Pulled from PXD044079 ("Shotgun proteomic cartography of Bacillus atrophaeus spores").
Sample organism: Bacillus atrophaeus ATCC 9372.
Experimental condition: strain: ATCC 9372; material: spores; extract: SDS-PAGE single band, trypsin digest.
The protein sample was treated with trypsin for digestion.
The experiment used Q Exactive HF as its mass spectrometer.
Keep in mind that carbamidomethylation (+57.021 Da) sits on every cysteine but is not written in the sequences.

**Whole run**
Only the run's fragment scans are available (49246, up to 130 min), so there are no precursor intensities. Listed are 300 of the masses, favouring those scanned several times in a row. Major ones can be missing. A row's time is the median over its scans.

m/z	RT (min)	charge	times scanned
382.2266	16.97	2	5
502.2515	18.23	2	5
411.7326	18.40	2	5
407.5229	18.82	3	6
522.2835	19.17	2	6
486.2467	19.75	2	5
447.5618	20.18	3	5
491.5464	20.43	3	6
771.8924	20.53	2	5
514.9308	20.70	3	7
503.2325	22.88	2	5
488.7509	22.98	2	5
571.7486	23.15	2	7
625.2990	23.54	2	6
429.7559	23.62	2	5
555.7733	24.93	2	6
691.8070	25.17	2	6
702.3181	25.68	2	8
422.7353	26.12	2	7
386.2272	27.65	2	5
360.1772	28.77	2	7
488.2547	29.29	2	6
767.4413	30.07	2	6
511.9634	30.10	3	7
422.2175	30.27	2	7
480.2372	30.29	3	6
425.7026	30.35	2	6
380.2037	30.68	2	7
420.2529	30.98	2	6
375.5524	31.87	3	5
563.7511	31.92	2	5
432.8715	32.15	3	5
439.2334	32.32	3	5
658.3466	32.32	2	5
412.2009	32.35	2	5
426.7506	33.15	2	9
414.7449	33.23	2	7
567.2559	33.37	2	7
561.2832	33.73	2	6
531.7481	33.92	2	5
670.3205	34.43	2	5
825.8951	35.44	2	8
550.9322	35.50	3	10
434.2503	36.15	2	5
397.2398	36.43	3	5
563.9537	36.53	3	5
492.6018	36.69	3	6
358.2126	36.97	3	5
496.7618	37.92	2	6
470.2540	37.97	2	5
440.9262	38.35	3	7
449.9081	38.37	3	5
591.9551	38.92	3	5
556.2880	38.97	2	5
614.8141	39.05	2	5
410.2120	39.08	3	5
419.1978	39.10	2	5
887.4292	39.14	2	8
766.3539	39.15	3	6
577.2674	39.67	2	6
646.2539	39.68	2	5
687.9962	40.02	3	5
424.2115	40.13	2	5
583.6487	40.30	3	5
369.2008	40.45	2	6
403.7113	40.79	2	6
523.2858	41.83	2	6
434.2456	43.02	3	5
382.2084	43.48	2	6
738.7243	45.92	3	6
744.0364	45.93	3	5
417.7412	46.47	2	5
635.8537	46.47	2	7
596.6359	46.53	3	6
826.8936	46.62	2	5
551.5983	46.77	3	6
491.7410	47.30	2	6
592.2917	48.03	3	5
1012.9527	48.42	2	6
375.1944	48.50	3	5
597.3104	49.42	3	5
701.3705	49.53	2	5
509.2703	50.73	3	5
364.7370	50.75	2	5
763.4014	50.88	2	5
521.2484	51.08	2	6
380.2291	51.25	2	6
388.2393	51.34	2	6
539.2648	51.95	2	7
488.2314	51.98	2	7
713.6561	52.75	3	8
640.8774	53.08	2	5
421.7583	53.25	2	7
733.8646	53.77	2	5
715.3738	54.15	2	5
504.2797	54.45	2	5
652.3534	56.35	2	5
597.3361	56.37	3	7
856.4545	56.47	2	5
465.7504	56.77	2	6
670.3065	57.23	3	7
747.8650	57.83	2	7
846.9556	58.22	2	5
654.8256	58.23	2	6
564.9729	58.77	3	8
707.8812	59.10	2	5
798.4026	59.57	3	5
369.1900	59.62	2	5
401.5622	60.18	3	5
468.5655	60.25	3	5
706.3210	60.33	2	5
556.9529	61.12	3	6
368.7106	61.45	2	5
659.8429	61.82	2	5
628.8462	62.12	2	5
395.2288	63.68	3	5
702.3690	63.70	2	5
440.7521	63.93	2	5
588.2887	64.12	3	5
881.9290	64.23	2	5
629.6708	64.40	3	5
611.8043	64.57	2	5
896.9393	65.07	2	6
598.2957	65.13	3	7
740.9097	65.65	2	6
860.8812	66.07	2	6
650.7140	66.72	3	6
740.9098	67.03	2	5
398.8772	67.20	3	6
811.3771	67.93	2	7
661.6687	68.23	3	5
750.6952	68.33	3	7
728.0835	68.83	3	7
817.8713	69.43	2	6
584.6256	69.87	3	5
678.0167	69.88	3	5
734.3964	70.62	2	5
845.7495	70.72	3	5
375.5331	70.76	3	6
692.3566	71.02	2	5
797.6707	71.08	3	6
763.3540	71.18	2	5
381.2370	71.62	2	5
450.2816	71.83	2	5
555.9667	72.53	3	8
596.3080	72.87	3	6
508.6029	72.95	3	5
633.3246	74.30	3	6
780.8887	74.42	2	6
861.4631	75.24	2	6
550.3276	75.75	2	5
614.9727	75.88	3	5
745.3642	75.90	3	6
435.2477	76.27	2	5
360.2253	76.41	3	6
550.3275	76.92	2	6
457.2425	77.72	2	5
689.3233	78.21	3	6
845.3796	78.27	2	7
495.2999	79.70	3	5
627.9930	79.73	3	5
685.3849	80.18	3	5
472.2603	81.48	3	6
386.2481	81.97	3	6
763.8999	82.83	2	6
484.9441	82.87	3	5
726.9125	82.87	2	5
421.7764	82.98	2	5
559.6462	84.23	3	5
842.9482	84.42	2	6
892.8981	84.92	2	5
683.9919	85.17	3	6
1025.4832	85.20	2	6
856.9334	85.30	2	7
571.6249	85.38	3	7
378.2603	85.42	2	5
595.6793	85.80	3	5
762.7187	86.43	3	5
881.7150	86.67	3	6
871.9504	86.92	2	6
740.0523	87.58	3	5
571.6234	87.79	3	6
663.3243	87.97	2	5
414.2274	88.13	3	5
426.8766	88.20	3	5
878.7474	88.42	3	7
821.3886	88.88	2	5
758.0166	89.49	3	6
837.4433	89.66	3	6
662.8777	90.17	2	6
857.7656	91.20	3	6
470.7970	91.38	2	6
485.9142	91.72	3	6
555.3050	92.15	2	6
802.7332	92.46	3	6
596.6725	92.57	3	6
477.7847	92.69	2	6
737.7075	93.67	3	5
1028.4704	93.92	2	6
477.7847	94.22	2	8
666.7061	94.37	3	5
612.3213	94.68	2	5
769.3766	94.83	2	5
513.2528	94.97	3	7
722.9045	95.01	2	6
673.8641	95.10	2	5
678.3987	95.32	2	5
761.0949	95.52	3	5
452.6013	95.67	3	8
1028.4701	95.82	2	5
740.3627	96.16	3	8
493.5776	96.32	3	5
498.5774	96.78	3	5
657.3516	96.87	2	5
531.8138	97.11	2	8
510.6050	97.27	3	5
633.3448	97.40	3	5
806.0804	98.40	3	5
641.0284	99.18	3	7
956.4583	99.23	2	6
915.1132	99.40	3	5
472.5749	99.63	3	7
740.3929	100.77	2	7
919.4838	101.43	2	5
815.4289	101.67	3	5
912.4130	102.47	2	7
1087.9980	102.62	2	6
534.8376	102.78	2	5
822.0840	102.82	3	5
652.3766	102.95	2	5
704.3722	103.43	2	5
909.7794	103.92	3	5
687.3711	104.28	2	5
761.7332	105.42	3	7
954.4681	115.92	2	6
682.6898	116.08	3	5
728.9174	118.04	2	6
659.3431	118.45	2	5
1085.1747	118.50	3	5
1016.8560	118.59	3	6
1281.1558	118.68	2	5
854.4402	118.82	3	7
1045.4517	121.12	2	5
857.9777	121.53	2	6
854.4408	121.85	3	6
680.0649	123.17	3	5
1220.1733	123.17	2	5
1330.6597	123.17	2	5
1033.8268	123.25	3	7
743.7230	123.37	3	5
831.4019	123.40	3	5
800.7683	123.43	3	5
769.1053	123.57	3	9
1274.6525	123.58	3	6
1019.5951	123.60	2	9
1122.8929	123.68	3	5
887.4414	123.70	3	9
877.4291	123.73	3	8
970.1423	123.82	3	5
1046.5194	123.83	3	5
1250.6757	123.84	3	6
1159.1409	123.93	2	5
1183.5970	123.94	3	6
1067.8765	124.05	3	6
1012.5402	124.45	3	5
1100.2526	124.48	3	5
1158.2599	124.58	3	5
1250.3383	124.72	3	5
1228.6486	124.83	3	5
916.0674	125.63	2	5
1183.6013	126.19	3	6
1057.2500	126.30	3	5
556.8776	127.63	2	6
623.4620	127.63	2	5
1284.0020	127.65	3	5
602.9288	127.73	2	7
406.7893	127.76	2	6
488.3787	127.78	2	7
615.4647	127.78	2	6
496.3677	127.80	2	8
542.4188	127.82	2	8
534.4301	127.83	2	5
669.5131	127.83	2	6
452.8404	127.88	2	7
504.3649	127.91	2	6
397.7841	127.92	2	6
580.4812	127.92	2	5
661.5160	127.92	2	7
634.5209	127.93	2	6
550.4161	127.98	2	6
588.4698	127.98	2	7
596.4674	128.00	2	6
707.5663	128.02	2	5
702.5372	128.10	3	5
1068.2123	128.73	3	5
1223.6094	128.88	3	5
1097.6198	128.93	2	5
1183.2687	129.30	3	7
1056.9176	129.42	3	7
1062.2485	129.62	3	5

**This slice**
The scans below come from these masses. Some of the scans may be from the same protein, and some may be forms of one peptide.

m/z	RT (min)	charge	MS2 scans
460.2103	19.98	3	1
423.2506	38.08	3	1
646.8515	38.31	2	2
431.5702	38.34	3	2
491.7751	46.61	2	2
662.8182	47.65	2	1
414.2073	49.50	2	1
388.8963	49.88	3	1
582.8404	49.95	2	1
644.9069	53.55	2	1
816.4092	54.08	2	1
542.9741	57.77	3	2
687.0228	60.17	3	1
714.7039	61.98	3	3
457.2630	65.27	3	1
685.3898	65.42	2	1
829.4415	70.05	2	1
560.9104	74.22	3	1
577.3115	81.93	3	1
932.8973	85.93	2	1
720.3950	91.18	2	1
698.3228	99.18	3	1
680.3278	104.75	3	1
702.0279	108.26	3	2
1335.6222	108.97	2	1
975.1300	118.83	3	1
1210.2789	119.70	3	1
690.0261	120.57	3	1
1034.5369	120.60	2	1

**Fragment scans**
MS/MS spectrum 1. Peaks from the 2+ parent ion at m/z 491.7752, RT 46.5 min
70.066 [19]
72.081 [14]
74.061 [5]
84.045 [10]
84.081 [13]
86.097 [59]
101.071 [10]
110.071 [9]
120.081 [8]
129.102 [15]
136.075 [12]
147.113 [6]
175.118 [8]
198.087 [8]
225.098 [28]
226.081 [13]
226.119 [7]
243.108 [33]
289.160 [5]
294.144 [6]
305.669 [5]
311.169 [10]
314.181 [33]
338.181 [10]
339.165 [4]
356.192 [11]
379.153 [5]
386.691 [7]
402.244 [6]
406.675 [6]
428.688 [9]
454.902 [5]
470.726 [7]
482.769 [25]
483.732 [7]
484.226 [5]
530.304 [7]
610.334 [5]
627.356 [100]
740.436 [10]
Assignment: QNIPQLNR
Est. probability: 99%
Protein: ABC transporter ATP-binding protein (BATR1942_20975, A0ABN3ZHP2)
Ion assignments: 175.12: y1+, 289.16: y2+, 402.24: y3+, 530.30: y4+, 627.36: y5+, 314.18: y5++, 740.44: y6+, 243.11: b2+, 356.19: b3+, 610.33: y5-NH3+, 305.67: y5-NH3++, 225.10: b2-H2O+, 226.08: b2-NH3+, 338.18: b3-H2O+, 339.17: b3-NH3+, 101.07: a1+, 482.77: parent-H2O++, 226.12: int(PQ), 70.07: immonium P, 84.05: immonium Q-NH3, 86.10: immonium L/I

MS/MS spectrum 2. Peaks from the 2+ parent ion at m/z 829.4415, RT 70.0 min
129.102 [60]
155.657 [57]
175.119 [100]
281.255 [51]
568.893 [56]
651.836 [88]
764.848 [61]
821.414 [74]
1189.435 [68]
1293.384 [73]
Assignment: KIDEERLEEVIER
Est. probability: 60%
Runners-up: something unlisted (prob. 40%)
Protein: ABC transporter ATP-binding protein (BATR1942_20975, A0ABN3ZHP2), if the peptide is right
Ion assignments: 175.12: y1+

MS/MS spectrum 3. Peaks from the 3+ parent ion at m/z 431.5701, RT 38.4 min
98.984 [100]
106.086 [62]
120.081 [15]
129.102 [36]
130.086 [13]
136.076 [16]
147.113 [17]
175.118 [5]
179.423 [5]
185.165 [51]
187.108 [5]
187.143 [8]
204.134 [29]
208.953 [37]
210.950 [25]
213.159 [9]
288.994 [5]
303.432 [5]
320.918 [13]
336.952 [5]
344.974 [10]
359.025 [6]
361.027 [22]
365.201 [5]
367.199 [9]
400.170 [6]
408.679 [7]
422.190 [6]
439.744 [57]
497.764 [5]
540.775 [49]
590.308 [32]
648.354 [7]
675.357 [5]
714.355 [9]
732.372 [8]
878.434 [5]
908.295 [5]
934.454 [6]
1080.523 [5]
Assignment: IVSDLRNQYGK
Est. probability: 99%
Protein: Peptidase T (pepT, A0ABM5M2F4)
Ion assignments: 147.11: y1+, 204.13: y2+, 367.20: y3+, 439.74: y7++, 540.78: y9++, 590.31: y10++, 213.16: b2+, 129.10: y1-H2O+, 130.09: y1-NH3+, 187.11: y2-NH3+, 185.17: a2+, 136.08: immonium Y

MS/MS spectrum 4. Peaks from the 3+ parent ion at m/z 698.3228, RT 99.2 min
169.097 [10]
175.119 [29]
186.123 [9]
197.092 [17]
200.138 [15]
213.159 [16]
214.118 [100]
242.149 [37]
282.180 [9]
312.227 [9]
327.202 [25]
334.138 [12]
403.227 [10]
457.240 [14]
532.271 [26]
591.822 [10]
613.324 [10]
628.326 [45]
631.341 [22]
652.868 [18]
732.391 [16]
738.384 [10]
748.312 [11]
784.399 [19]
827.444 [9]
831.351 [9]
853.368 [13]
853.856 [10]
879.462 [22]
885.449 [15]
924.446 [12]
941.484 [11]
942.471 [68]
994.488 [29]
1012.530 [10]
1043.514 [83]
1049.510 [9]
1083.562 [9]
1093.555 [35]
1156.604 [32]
Assignment: none found

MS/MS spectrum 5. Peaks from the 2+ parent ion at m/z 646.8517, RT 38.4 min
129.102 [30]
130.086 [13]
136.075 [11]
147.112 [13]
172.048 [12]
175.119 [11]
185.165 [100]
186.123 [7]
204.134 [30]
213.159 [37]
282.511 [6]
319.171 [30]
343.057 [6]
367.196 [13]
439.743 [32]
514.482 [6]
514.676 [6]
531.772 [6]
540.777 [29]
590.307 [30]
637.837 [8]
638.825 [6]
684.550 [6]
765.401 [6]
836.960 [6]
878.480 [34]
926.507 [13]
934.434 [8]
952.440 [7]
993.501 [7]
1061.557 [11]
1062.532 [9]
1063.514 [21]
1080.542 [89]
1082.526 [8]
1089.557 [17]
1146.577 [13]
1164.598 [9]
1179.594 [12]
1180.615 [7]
The same neutral mass as scan 3, in a different charge state and at about the same time. The peaks in common include scan 3's b2+, y1+, y2+, y3+, y7++, y9++ and y10++.
Assignment: IVSDLRNQYGK
Est. probability: 99%
Protein: Peptidase T (pepT, A0ABM5M2F4)
Ion assignments: 147.11: y1+, 204.13: y2+, 367.20: y3+, 765.40: y6+, 878.48: y7+, 439.74: y7++, 993.50: y8+, 1080.54: y9+, 540.78: y9++, 1179.59: y10+, 590.31: y10++, 213.16: b2+, 926.51: b8+, 1089.56: b9+, 1146.58: b10+, 129.10: y1-H2O+, 130.09: y1-NH3+, 186.12: y2-H2O+, 1062.53: y9-H2O+, 1063.51: y9-NH3+, 531.77: y9-H2O++, 185.17: a2+, 637.84: parent-H2O++, 136.08: immonium Y

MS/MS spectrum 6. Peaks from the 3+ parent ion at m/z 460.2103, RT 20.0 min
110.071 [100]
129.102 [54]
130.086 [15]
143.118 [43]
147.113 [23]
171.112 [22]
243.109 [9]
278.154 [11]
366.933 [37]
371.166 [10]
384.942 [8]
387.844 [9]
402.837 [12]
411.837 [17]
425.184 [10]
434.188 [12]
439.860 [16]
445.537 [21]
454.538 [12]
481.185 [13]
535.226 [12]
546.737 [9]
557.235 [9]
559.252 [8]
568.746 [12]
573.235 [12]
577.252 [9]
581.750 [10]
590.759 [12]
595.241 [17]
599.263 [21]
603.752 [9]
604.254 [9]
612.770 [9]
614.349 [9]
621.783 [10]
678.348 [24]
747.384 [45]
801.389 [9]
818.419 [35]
Assignment: none found

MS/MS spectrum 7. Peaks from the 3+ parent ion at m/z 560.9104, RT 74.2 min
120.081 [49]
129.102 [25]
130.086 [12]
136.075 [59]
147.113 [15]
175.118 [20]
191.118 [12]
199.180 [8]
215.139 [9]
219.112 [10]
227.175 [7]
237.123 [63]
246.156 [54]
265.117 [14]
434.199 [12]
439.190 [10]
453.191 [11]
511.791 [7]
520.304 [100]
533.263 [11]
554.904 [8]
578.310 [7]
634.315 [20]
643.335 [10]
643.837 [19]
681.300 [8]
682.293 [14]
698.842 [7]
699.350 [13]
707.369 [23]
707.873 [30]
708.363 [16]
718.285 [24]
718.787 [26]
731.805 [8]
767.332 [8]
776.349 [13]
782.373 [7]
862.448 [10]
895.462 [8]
Assignment: unidentified

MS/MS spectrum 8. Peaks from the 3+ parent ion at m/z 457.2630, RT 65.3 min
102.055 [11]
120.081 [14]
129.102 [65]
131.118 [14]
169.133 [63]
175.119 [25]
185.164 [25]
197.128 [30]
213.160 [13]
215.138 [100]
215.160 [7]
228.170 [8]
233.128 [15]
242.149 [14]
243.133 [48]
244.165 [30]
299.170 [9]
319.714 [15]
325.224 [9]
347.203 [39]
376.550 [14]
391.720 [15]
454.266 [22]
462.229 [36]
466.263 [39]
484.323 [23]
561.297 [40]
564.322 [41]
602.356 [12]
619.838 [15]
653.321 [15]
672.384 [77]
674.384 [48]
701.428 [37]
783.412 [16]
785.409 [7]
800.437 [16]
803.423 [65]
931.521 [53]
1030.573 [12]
Assignment: IEPVKEIVDTAR
Est. probability: 99%
Protein: Peptidase T (pepT, A0ABM5M2F4)
Ion assignments: 175.12: y1+, 347.20: y3+, 462.23: y4+, 561.30: y5+, 674.38: y6+, 803.42: y7+, 931.52: y8+, 466.26: y8++, 564.32: y10++, 376.55: y10+++, 243.13: b2+, 785.41: y7-H2O+, 619.84: y11-H2O++, 215.14: a2+, 169.13: int(PV-CO), 185.16: int(IV-CO), 197.13: int(PV), 213.16: int(IV), 228.17: int(VK), 325.22: int(PVK), 454.27: int(EPVK), 102.06: immonium E

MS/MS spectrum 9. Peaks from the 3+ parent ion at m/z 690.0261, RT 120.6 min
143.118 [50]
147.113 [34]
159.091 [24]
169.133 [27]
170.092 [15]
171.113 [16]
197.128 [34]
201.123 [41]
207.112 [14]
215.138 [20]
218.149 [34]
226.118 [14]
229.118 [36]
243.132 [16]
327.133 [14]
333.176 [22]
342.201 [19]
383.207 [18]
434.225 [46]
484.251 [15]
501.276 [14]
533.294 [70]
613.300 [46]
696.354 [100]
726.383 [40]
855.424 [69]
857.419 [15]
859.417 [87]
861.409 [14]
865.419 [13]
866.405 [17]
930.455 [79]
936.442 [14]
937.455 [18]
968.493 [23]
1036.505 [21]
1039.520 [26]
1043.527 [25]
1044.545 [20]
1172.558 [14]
Assignment: GIPVWTEIELAYYVTDAK
Est. probability: 99%
Protein: UDP-N-acetylmuramoylalanine--D-glutamate ligase (murD, A0ABM5LW72)
Ion assignments: 147.11: y1+, 218.15: y2+, 333.18: y3+, 434.23: y4+, 533.29: y5+, 696.35: y6+, 859.42: y7+, 930.46: y8+, 171.11: b2+, 201.12: y2-NH3+, 143.12: a2+, 169.13: int(PV-CO), 197.13: int(PV), 215.14: int(EI-CO), 243.13: int(EI), 327.13: int(YY), 383.21: int(PVW), 484.25: int(PVWT), 613.30: int(PVWTE), 726.38: int(PVWTEI), 159.09: immonium W

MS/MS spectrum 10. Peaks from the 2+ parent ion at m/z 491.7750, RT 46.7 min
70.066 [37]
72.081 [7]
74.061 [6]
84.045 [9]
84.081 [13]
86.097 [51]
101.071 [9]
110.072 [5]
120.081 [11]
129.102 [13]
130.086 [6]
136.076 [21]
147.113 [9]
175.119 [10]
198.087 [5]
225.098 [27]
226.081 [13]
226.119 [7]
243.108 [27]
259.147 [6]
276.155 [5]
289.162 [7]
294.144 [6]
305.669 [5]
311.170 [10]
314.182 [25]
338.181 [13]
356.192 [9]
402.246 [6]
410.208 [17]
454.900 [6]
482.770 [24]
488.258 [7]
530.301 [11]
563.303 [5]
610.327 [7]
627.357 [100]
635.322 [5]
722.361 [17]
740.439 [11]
Same precursor as scan 1 and at about the same time. Recurring here: scan 1's b3+, y1+, y2+, y3+, y4+, y5+, y5++ and y6+.
Assignment: QNIPQLNR
Est. probability: 99%
Protein: ABC transporter ATP-binding protein (BATR1942_20975, A0ABN3ZHP2)
Ion assignments: 175.12: y1+, 289.16: y2+, 402.25: y3+, 530.30: y4+, 627.36: y5+, 314.18: y5++, 740.44: y6+, 243.11: b2+, 356.19: b3+, 610.33: y5-NH3+, 305.67: y5-NH3++, 225.10: b2-H2O+, 226.08: b2-NH3+, 338.18: b3-H2O+, 101.07: a1+, 482.77: parent-H2O++, 226.12: int(PQ), 70.07: immonium P, 84.05: immonium Q-NH3, 86.10: immonium L/I

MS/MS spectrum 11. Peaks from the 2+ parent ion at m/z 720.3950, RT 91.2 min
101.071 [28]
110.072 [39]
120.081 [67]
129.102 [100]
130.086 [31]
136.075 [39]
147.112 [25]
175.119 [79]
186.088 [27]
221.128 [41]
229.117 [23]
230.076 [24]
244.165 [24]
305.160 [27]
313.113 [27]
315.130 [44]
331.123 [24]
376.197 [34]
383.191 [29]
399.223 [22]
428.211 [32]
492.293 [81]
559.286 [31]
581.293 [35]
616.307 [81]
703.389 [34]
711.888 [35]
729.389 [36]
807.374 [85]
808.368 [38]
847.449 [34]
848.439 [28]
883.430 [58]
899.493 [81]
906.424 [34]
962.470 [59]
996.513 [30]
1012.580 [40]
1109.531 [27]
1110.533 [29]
Assignment: QGEIIGLLGPNGSGK
Est. probability: 99%
Protein: ABC transporter ATP-binding protein (BATR1942_20975, A0ABN3ZHP2)
Ion assignments: 147.11: y1+, 559.29: y6+, 616.31: y7+, 729.39: y8+, 899.49: y10+, 1012.58: y11+, 186.09: b2+, 315.13: b3+, 428.21: b4+, 129.10: y1-H2O+, 130.09: y1-NH3+, 581.29: b6-NH3+, 101.07: a1+, 711.89: parent-NH3++

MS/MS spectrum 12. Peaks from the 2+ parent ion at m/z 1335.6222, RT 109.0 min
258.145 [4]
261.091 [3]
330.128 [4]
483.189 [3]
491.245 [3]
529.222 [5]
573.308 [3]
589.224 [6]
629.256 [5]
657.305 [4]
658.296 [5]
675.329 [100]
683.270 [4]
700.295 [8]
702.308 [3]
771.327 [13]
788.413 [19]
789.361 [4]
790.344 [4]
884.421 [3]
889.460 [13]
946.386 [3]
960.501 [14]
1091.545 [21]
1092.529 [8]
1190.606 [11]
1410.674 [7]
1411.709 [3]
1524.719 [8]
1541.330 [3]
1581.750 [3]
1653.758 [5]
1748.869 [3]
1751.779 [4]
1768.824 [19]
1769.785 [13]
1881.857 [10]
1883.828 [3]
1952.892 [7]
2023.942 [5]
Assignment: SIGMEEAAIDENGYVMATLPSNTEK
Est. probability: 99%
Protein: Peptidase T (pepT, A0ABM5M2F4)
Ion assignments: 491.25: y4+, 675.33: y6+, 788.41: y7+, 889.46: y8+, 960.50: y9+, 1091.55: y10+, 1190.61: y11+, 1410.67: y13+, 1524.72: y14+, 1653.76: y15+, 1768.82: y16+, 1881.86: y17+, 1952.89: y18+, 2023.94: y19+, 258.15: b3+, 658.30: y6-NH3+, 1751.78: y16-NH3+, 629.26: b6-H2O+, 700.30: b7-H2O+, 771.33: b8-H2O+, 884.42: b9-H2O+, 261.09: int(ME), 330.13: int(EEA), 529.22: int(PSNTE)

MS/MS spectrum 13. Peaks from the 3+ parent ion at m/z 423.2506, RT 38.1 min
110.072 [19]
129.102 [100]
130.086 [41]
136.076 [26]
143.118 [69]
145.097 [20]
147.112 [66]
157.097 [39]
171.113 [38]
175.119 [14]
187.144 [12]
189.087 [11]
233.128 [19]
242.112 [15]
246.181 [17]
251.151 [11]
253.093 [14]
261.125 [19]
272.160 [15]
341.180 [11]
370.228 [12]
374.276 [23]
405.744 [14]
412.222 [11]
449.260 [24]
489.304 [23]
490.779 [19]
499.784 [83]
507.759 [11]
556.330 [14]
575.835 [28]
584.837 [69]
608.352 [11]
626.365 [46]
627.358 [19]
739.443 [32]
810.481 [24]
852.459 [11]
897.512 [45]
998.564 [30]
Assignment: VGLTSAIHDKVK
Est. probability: 99%
Protein: ABC transporter ATP-binding protein (BATR1942_20975, A0ABN3ZHP2)
Ion assignments: 147.11: y1+, 246.18: y2+, 374.28: y3+, 489.30: y4+, 626.37: y5+, 739.44: y6+, 370.23: y6++, 810.48: y7+, 405.74: y7++, 897.51: y8+, 449.26: y8++, 998.56: y9+, 499.78: y9++, 556.33: y10++, 584.84: y11++, 157.10: b2+, 130.09: y1-NH3+, 608.35: y5-H2O+, 490.78: y9-H2O++, 575.84: y11-H2O++, 129.10: a2+, 143.12: int(GL-CO), 171.11: int(GL), 189.09: int(TS), 251.15: int(IH), 253.09: int(HD), 272.16: int(GLT), 110.07: immonium H

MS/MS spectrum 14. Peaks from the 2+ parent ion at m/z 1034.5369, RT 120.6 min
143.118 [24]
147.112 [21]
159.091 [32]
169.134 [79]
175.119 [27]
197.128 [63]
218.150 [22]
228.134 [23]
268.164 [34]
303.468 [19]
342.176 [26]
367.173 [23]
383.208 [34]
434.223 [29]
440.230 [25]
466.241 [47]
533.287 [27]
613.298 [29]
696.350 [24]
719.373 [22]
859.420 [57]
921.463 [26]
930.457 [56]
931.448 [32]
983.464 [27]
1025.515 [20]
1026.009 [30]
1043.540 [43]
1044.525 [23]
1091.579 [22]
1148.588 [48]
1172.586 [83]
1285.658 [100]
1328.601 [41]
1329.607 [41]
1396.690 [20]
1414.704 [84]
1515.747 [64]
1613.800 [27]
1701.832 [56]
Same neutral mass as scan 9, at another charge and at about the same time. Recurring here: scan 9's y1+, y2+, y4+, y5+, y6+, y7+ and y8+.
Assignment: GIPVWTEIELAYYVTDAK
Est. probability: 99%
Protein: UDP-N-acetylmuramoylalanine--D-glutamate ligase (murD, A0ABM5LW72)
Ion assignments: 147.11: y1+, 218.15: y2+, 434.22: y4+, 533.29: y5+, 696.35: y6+, 859.42: y7+, 930.46: y8+, 1043.54: y9+, 1172.59: y10+, 1285.66: y11+, 1414.70: y12+, 1515.75: y13+, 1701.83: y14+, 268.16: b3+, 1025.52: b9+, 1396.69: y12-H2O+, 143.12: a2+, 1026.01: parent-NH3++, 169.13: int(PV-CO), 197.13: int(PV), 383.21: int(PVW), 613.30: int(PVWTE), 159.09: immonium W

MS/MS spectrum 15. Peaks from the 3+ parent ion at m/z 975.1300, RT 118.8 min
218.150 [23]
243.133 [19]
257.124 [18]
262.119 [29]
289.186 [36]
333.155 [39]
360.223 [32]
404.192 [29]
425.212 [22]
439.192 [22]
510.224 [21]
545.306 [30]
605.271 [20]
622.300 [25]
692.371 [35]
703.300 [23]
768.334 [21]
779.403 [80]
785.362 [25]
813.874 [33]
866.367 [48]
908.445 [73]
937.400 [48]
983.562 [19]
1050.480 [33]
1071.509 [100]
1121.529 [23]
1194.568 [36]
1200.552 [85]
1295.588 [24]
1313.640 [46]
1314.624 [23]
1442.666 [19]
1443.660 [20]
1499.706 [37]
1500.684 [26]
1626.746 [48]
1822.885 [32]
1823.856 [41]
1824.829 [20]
Assignment: FNAAFAYTVDGGPLGELEYESFNAAAAK
Est. probability: 99%
Protein: Peptidase T (pepT, A0ABM5M2F4)
Ion assignments: 218.15: y2+, 289.19: y3+, 360.22: y4+, 545.31: y6+, 692.37: y7+, 779.40: y8+, 908.45: y9+, 1071.51: y10+, 1200.55: y11+, 1313.64: y12+, 1442.67: y13+, 1499.71: y14+, 262.12: b2+, 333.16: b3+, 404.19: b4+, 622.30: b6+, 785.36: b7+, 605.27: b6-NH3+, 768.33: b7-NH3+, 243.13: int(EL), 257.12: int(NAA), 1443.66: y13+ M+1

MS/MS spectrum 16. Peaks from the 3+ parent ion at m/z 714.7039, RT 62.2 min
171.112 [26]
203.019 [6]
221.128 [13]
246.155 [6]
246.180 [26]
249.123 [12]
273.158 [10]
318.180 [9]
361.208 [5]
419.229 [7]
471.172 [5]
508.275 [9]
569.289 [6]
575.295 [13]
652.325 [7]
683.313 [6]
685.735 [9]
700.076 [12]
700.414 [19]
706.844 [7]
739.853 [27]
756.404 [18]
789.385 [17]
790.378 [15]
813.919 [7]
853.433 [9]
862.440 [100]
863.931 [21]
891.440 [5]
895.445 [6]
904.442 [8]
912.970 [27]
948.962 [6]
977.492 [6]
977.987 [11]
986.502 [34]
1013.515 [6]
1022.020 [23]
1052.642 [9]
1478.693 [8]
Assignment: VAFTPDEEIGRGPHKFDVK
Est. probability: 99%
Protein: Peptidase T (pepT, A0ABM5M2F4)
Ion assignments: 246.18: y2+, 361.21: y3+, 508.28: y4+, 756.40: y13++, 813.92: y14++, 862.44: y15++, 912.97: y16++, 986.50: y17++, 1022.02: y18++, 171.11: b2+, 318.18: b3+, 419.23: b4+, 891.44: b16++, 948.96: b17++, 853.43: y15-H2O++, 904.44: y16-NH3++, 977.49: y17-H2O++, 977.99: y17-NH3++, 1013.52: y18-NH3++, 221.13: int(FT-CO), 249.12: int(FT), 471.17: int(PDEE)

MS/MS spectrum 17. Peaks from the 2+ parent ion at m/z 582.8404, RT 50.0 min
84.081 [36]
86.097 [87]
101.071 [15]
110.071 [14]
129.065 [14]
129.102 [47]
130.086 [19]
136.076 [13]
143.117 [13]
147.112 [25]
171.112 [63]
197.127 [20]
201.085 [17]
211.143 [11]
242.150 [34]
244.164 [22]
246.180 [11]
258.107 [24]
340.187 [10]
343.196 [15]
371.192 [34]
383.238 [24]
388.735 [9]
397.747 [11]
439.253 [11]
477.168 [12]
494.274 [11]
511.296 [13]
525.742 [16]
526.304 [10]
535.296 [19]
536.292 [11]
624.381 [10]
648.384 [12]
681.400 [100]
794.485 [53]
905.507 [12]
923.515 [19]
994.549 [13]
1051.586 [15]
Assignment: LGAELGIQHVK
Est. probability: 99%
Protein: UDP-N-acetylmuramoylalanine--D-glutamate ligase (murD, A0ABM5LW72)
Ion assignments: 147.11: y1+, 246.18: y2+, 383.24: y3+, 511.30: y4+, 624.38: y5+, 681.40: y6+, 794.49: y7+, 397.75: y7++, 1051.59: y10+, 526.30: y10++, 171.11: b2+, 242.15: b3+, 371.19: b4+, 129.10: y1-H2O+, 130.09: y1-NH3+, 494.27: y4-NH3+, 905.51: y8-H2O+, 143.12: a2+, 343.20: a4+, 129.07: int(GA), 201.09: int(AE), 258.11: int(GAE), 84.08: immonium K-NH3, 86.10: immonium L/I, 101.07: immonium Q, 110.07: immonium H

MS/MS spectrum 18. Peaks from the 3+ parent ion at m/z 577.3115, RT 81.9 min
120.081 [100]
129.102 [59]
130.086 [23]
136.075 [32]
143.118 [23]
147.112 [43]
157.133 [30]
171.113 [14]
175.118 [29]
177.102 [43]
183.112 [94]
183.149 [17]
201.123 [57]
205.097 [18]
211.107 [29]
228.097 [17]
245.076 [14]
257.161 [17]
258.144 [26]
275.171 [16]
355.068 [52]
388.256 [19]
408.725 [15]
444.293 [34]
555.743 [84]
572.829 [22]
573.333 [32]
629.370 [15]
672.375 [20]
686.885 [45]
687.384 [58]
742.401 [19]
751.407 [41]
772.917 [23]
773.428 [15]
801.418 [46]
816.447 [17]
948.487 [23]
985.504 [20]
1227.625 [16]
Assignment: EVEDLCDRVIIIQK
Est. probability: 99%
Protein: ABC transporter ATP-binding protein (BATR1942_20975, A0ABN3ZHP2)
Ion assignments: 147.11: y1+, 275.17: y2+, 388.26: y3+, 572.83: y9++, 629.37: y10++, 686.89: y11++, 751.41: y12++, 129.10: y1-H2O+, 130.09: y1-NH3+, 257.16: y2-H2O+, 258.14: y2-NH3+, 742.40: y12-H2O++, 211.11: b2-H2O+, 201.12: a2+, 687.38: y11++ M+1
Further peaks fit a co-eluting peptide: GFFNNEGIVR, charge 2, m/z 576.79; its peaks: 175.12: y1+, 205.10: b2+, 444.29: y4+, 573.33: y5+, 801.42: y7+, 948.49: y8+

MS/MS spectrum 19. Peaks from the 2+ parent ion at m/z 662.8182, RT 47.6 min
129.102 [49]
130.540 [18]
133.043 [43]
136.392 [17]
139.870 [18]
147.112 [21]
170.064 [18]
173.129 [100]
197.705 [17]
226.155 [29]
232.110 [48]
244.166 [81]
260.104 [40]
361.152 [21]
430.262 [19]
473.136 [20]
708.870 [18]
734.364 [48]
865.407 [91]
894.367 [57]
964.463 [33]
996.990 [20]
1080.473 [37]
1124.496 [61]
Assignment: TVCVMANDSTVK
Est. probability: 90%
Protein: Propionyl-CoA carboxylase (BATR1942_07155, A0ABM5LWY5)
Ion assignments: 147.11: y1+, 734.36: y7+, 865.41: y8+, 964.46: y9+, 1124.50: y10+, 361.15: b3+, 129.10: y1-H2O+, 173.13: a2+, 232.11: int(VC-CO), 260.10: int(VC), 133.04: immonium C(cam)

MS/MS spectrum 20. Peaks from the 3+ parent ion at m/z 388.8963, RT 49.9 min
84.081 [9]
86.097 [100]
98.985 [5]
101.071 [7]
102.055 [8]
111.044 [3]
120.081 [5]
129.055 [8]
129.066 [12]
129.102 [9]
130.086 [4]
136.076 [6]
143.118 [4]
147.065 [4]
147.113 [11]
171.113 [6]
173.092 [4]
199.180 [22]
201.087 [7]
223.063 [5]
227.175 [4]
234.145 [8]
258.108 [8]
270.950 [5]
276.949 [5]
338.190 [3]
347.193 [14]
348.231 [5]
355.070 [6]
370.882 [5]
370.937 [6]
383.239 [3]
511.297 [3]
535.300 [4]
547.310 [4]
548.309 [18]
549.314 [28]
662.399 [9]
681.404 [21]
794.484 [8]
Same neutral mass as scan 17, in a different charge state and at about the same time. Recurring here: scan 17's b2+, y1+, y3+, y4+, y6+ and y7+.
Assignment: LGAELGIQHVK
Est. probability: 99%
Protein: UDP-N-acetylmuramoylalanine--D-glutamate ligase (murD, A0ABM5LW72)
Ion assignments: 147.11: y1+, 383.24: y3+, 511.30: y4+, 681.40: y6+, 794.48: y7+, 171.11: b2+, 129.10: y1-H2O+, 130.09: y1-NH3+, 143.12: a2+, 258.11: int(GAE), 84.08: immonium K-NH3, 86.10: immonium L/I, 101.07: immonium Q, 102.06: immonium E

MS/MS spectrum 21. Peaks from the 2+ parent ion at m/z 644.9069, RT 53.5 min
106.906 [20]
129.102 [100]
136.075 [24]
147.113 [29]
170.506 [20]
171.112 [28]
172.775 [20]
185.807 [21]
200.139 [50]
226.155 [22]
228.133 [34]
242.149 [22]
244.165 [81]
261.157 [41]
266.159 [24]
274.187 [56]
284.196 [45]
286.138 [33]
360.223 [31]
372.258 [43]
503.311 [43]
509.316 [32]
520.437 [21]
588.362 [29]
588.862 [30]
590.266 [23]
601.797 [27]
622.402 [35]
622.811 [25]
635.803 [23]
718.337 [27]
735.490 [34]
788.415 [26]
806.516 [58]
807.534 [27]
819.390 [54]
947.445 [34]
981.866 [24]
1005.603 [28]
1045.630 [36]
Assignment: LGIAQAILHKPK
Est. probability: 98%
Protein: ABC transporter ATP-binding protein (BATR1942_20975, A0ABN3ZHP2)
Ion assignments: 147.11: y1+, 244.17: y2+, 372.26: y3+, 509.32: y4+, 622.40: y5+, 735.49: y6+, 806.52: y7+, 1005.60: y9+, 503.31: y9++, 588.36: y11++, 171.11: b2+, 284.20: b3+, 129.10: y1-H2O+, 226.16: y2-H2O+, 242.15: int(GIA), 588.86: y11++ M+1

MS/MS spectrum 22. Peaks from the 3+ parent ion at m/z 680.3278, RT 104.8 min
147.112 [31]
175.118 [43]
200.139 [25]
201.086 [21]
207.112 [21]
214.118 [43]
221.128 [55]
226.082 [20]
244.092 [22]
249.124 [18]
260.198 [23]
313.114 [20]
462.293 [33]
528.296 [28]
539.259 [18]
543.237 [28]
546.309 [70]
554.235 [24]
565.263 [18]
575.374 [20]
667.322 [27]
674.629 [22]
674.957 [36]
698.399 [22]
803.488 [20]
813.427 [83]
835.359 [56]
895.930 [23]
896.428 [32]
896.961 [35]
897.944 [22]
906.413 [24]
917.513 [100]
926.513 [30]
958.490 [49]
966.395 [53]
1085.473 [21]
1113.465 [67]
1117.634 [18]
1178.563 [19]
Assignment: TFEERGDMFIDAVHMLK
Est. probability: 99%
Protein: UDP-N-acetylmuramoylalanine--D-glutamate ligase (murD, A0ABM5LW72)
Ion assignments: 147.11: y1+, 260.20: y2+, 528.30: y4+, 698.40: y6+, 813.43: y7+, 926.51: y8+, 895.93: y15++, 249.12: b2+, 835.36: b7+, 966.40: b8+, 1113.47: b9+, 221.13: a2+, 1085.47: a9+, 896.43: y15++ M+1

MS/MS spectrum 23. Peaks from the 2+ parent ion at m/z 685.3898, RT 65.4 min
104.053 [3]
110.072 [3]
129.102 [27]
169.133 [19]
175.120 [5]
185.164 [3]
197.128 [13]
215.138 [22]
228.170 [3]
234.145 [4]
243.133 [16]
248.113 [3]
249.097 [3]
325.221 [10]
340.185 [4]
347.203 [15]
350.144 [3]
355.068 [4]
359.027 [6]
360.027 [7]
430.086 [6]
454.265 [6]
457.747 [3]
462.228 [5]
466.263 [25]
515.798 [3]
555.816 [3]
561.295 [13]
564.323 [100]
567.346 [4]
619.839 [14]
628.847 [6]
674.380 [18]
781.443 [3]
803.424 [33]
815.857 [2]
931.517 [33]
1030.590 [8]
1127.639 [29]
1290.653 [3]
Same neutral mass as scan 8, in a different charge state and at about the same time. Recurring here: scan 8's y3+, y4+, y5+, y6+, y7+, y8+, y8++ and y10++.
Assignment: IEPVKEIVDTAR
Est. probability: 99%
Protein: Peptidase T (pepT, A0ABM5M2F4)
Ion assignments: 175.12: y1+, 347.20: y3+, 462.23: y4+, 561.30: y5+, 674.38: y6+, 803.42: y7+, 931.52: y8+, 466.26: y8++, 1030.59: y9+, 515.80: y9++, 1127.64: y10+, 564.32: y10++, 628.85: y11++, 243.13: b2+, 340.19: b3+, 567.35: b5+, 457.75: y8-NH3++, 555.82: y10-NH3++, 619.84: y11-H2O++, 215.14: a2+, 169.13: int(PV-CO), 197.13: int(PV), 228.17: int(VK), 325.22: int(PVK), 454.27: int(EPVK)

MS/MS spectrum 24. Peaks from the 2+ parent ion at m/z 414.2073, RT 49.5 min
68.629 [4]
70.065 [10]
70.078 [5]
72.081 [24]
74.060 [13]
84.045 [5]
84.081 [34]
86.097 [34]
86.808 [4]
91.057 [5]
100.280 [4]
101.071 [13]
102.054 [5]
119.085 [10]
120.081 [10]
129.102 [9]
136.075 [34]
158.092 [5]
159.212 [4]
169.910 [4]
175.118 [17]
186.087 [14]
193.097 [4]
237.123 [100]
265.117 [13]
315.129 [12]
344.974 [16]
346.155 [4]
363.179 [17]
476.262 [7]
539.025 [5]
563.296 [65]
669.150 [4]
Assignment: TYSLGMR
Est. probability: 99%
Protein: ABC transporter ATP-binding protein (BATR1942_20975, A0ABN3ZHP2)
Ion assignments: 175.12: y1+, 363.18: y3+, 476.26: y4+, 563.30: y5+, 265.12: b2+, 158.09: y1-NH3+, 346.16: y3-NH3+, 74.06: a1+, 237.12: a2+, 86.10: immonium L/I, 136.08: immonium Y

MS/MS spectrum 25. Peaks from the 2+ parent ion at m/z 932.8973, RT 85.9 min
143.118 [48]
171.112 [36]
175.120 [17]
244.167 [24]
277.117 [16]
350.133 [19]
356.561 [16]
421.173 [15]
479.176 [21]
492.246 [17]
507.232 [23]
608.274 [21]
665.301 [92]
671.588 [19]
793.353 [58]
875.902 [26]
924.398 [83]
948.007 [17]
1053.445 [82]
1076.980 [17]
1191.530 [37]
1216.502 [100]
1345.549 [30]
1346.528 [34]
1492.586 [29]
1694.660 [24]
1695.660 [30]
Assignment: AVSDFEYEMQGTSMNR
Est. probability: 99%
Protein: Phosphopantetheine adenylyltransferase (coaD, A0ABN3ZAN8)
Ion assignments: 175.12: y1+, 507.23: y4+, 608.27: y5+, 665.30: y6+, 793.35: y7+, 924.40: y8+, 1053.45: y9+, 1216.50: y10+, 1345.55: y11+, 1694.66: y14+, 171.11: b2+, 143.12: a2+, 277.12: int(FE), 350.13: int(SDF), 479.18: int(SDFE), 1695.66: y14+ M+1

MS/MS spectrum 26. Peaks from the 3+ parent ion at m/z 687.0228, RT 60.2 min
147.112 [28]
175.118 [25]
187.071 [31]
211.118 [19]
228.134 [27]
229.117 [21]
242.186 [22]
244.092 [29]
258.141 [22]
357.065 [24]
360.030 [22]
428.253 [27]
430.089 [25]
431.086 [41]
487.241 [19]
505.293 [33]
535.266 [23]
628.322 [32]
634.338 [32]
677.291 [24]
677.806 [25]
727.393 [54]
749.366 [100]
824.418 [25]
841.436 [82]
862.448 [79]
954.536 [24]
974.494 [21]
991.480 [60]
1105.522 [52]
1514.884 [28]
Assignment: GEIKAEVNLNEIDEKTEK
Est. probability: 99%
Protein: ABC transporter ATP-binding protein (BATR1942_20975, A0ABN3ZHP2)
Ion assignments: 147.11: y1+, 505.29: y4+, 634.34: y5+, 749.37: y6+, 862.45: y7+, 991.48: y8+, 1105.52: y9+, 187.07: b2+, 428.25: b4+, 628.32: b6+, 727.39: b7+, 841.44: b8+, 954.54: b9+, 258.14: y2-H2O+, 487.24: y8-H2O++, 824.42: b8-NH3+, 228.13: int(NL), 229.12: int(EV), 242.19: int(IK), 244.09: int(NE)

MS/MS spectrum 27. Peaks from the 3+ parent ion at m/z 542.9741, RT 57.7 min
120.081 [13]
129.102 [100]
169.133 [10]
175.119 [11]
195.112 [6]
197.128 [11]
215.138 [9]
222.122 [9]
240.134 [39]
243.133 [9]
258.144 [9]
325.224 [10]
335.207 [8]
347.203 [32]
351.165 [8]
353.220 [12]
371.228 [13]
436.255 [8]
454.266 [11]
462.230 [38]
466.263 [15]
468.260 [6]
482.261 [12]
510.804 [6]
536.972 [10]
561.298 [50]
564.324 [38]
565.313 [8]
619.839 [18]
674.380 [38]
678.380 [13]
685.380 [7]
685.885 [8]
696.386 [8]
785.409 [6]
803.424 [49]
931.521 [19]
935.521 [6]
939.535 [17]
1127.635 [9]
Against scan 8, the neutral mass is about 257.13 Da heavier. The peaks in common include that scan's y3+, y4+, y5+, y6+, y7+, y8+, y8++ and y10++.
Assignment: EKIEPVKEIVDTAR
Est. probability: 99%
Protein: Peptidase T (pepT, A0ABM5M2F4)
Ion assignments: 175.12: y1+, 347.20: y3+, 462.23: y4+, 561.30: y5+, 674.38: y6+, 803.42: y7+, 931.52: y8+, 466.26: y8++, 1127.64: y10+, 564.32: y10++, 685.38: y12++, 258.14: b2+, 371.23: b3+, 696.39: b6+, 785.41: y7-H2O+, 619.84: y11-H2O++, 240.13: b2-H2O+, 353.22: b3-H2O+, 482.26: b4-H2O+, 678.38: b6-H2O+, 935.52: b8-H2O+, 468.26: b8-H2O++, 536.97: parent-H2O+++, 169.13: int(PV-CO), 197.13: int(PV), 215.14: int(IE-CO), 243.13: int(IE), 325.22: int(PVK), 454.27: int(EPVK), 685.89: y12++ M+1

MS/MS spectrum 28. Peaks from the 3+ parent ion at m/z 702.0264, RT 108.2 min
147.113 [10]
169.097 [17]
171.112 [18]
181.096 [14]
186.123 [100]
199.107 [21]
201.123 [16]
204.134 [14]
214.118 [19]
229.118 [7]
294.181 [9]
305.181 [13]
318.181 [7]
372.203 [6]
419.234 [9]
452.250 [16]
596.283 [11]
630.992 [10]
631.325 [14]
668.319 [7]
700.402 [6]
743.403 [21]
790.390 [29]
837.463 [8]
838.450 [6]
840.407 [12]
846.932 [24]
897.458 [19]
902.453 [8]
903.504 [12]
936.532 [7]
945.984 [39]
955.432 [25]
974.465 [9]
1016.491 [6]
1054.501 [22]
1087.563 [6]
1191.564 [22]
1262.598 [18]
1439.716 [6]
Assignment: NVPTIGFLAHVDTATDFTGK
Est. probability: 99%
Protein: Peptidase T (pepT, A0ABM5M2F4)
Ion assignments: 147.11: y1+, 204.13: y2+, 305.18: y3+, 452.25: y4+, 668.32: y6+, 840.41: y8+, 955.43: y9+, 1054.50: y10+, 1191.56: y11+, 596.28: y11++, 1262.60: y12+, 790.39: y15++, 846.93: y16++, 897.46: y17++, 945.98: y18++, 630.99: y18+++, 214.12: b2+, 186.12: a2+, 171.11: int(IG), 181.10: int(PT-H2O), 199.11: int(PT), 318.18: int(IGF), 631.33: y18+++ M+1

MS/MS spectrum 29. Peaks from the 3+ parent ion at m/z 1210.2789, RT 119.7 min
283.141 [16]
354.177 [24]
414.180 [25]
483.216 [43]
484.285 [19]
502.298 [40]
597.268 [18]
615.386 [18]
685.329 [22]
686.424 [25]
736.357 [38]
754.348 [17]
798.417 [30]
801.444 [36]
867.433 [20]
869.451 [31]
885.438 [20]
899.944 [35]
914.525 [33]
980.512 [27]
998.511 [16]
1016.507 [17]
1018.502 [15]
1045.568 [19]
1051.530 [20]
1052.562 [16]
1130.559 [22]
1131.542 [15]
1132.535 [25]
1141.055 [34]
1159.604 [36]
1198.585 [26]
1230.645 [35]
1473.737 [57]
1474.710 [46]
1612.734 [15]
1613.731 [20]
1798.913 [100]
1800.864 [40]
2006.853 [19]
Assignment: unknown

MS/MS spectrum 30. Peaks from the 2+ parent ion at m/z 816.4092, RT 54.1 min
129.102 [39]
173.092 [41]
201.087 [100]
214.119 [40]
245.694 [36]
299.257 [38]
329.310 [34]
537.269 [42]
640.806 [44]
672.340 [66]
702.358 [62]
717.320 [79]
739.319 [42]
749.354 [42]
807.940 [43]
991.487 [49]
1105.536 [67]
Relative to scan 26, the neutral mass is about 427.24 Da lighter. The peaks in common include that scan's y6+, y8+ and y9+.
Assignment: AEVNLNEIDEKTEK
Est. probability: 90%
Protein: ABC transporter ATP-binding protein (BATR1942_20975, A0ABN3ZHP2)
Ion assignments: 749.35: y6+, 991.49: y8+, 1105.54: y9+, 201.09: b2+, 129.10: y1-H2O+, 173.09: a2+

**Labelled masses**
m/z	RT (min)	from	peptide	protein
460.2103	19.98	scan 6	not assigned	-
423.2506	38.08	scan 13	VGLTSAIHDKVK	ABC transporter ATP-binding protein (A0ABN3ZHP2)
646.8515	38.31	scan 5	IVSDLRNQYGK	pepT
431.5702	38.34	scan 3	IVSDLRNQYGK	pepT
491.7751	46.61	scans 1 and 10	QNIPQLNR	ABC transporter ATP-binding protein (A0ABN3ZHP2)
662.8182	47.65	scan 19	TVCVMANDSTVK	Propionyl-CoA carboxylase (A0ABM5LWY5)
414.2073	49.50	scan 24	TYSLGMR	ABC transporter ATP-binding protein (A0ABN3ZHP2)
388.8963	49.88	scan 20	LGAELGIQHVK	murD
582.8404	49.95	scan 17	LGAELGIQHVK	murD
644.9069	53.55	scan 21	LGIAQAILHKPK	ABC transporter ATP-binding protein (A0ABN3ZHP2)
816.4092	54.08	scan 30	AEVNLNEIDEKTEK	ABC transporter ATP-binding protein (A0ABN3ZHP2)
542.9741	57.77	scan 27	EKIEPVKEIVDTAR	pepT
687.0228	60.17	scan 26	GEIKAEVNLNEIDEKTEK	ABC transporter ATP-binding protein (A0ABN3ZHP2)
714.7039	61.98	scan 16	VAFTPDEEIGRGPHKFDVK	pepT
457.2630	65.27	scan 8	IEPVKEIVDTAR	pepT
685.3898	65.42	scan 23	IEPVKEIVDTAR	pepT
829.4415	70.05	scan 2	KIDEERLEEVIER (uncertain)	ABC transporter ATP-binding protein (A0ABN3ZHP2), if the peptide is right
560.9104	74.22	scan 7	not assigned	-
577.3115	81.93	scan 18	EVEDLCDRVIIIQK	ABC transporter ATP-binding protein (A0ABN3ZHP2)
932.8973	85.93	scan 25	AVSDFEYEMQGTSMNR	coaD
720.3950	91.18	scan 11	QGEIIGLLGPNGSGK	ABC transporter ATP-binding protein (A0ABN3ZHP2)
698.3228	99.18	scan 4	not assigned	-
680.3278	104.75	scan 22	TFEERGDMFIDAVHMLK	murD
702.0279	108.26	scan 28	NVPTIGFLAHVDTATDFTGK	pepT
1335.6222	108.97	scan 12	SIGMEEAAIDENGYVMATLPSNTEK	pepT
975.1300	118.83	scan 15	FNAAFAYTVDGGPLGELEYESFNAAAAK	pepT
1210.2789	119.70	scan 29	not assigned	-
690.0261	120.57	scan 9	GIPVWTEIELAYYVTDAK	murD
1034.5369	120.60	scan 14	GIPVWTEIELAYYVTDAK	murD

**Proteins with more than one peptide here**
- Scans 1, 10, 11, 13, 18, 21, 24, 26 and 30: 8 peptides of ABC transporter ATP-binding protein (BATR1942_20975, A0ABN3ZHP2). These scans cover residues 30-44, 121-139, 142-153, 196-227 and 263-270 of its 308 residues. Scan 2 may belong here too.
- Scans 3, 5, 8, 12, 15, 16, 23, 27 and 28: 7 peptides of Peptidase T (pepT, A0ABM5M2F4). These scans cover residues 45-89, 170-188, 190-217, 300-310 and 326-339 of its 410 residues.
- Scans 9, 14, 17, 20 and 22: 3 peptides of UDP-N-acetylmuramoylalanine--D-glutamate ligase (murD, A0ABM5LW72). These scans cover residues 97-114, 389-399 and 435-451 of its 451 residues.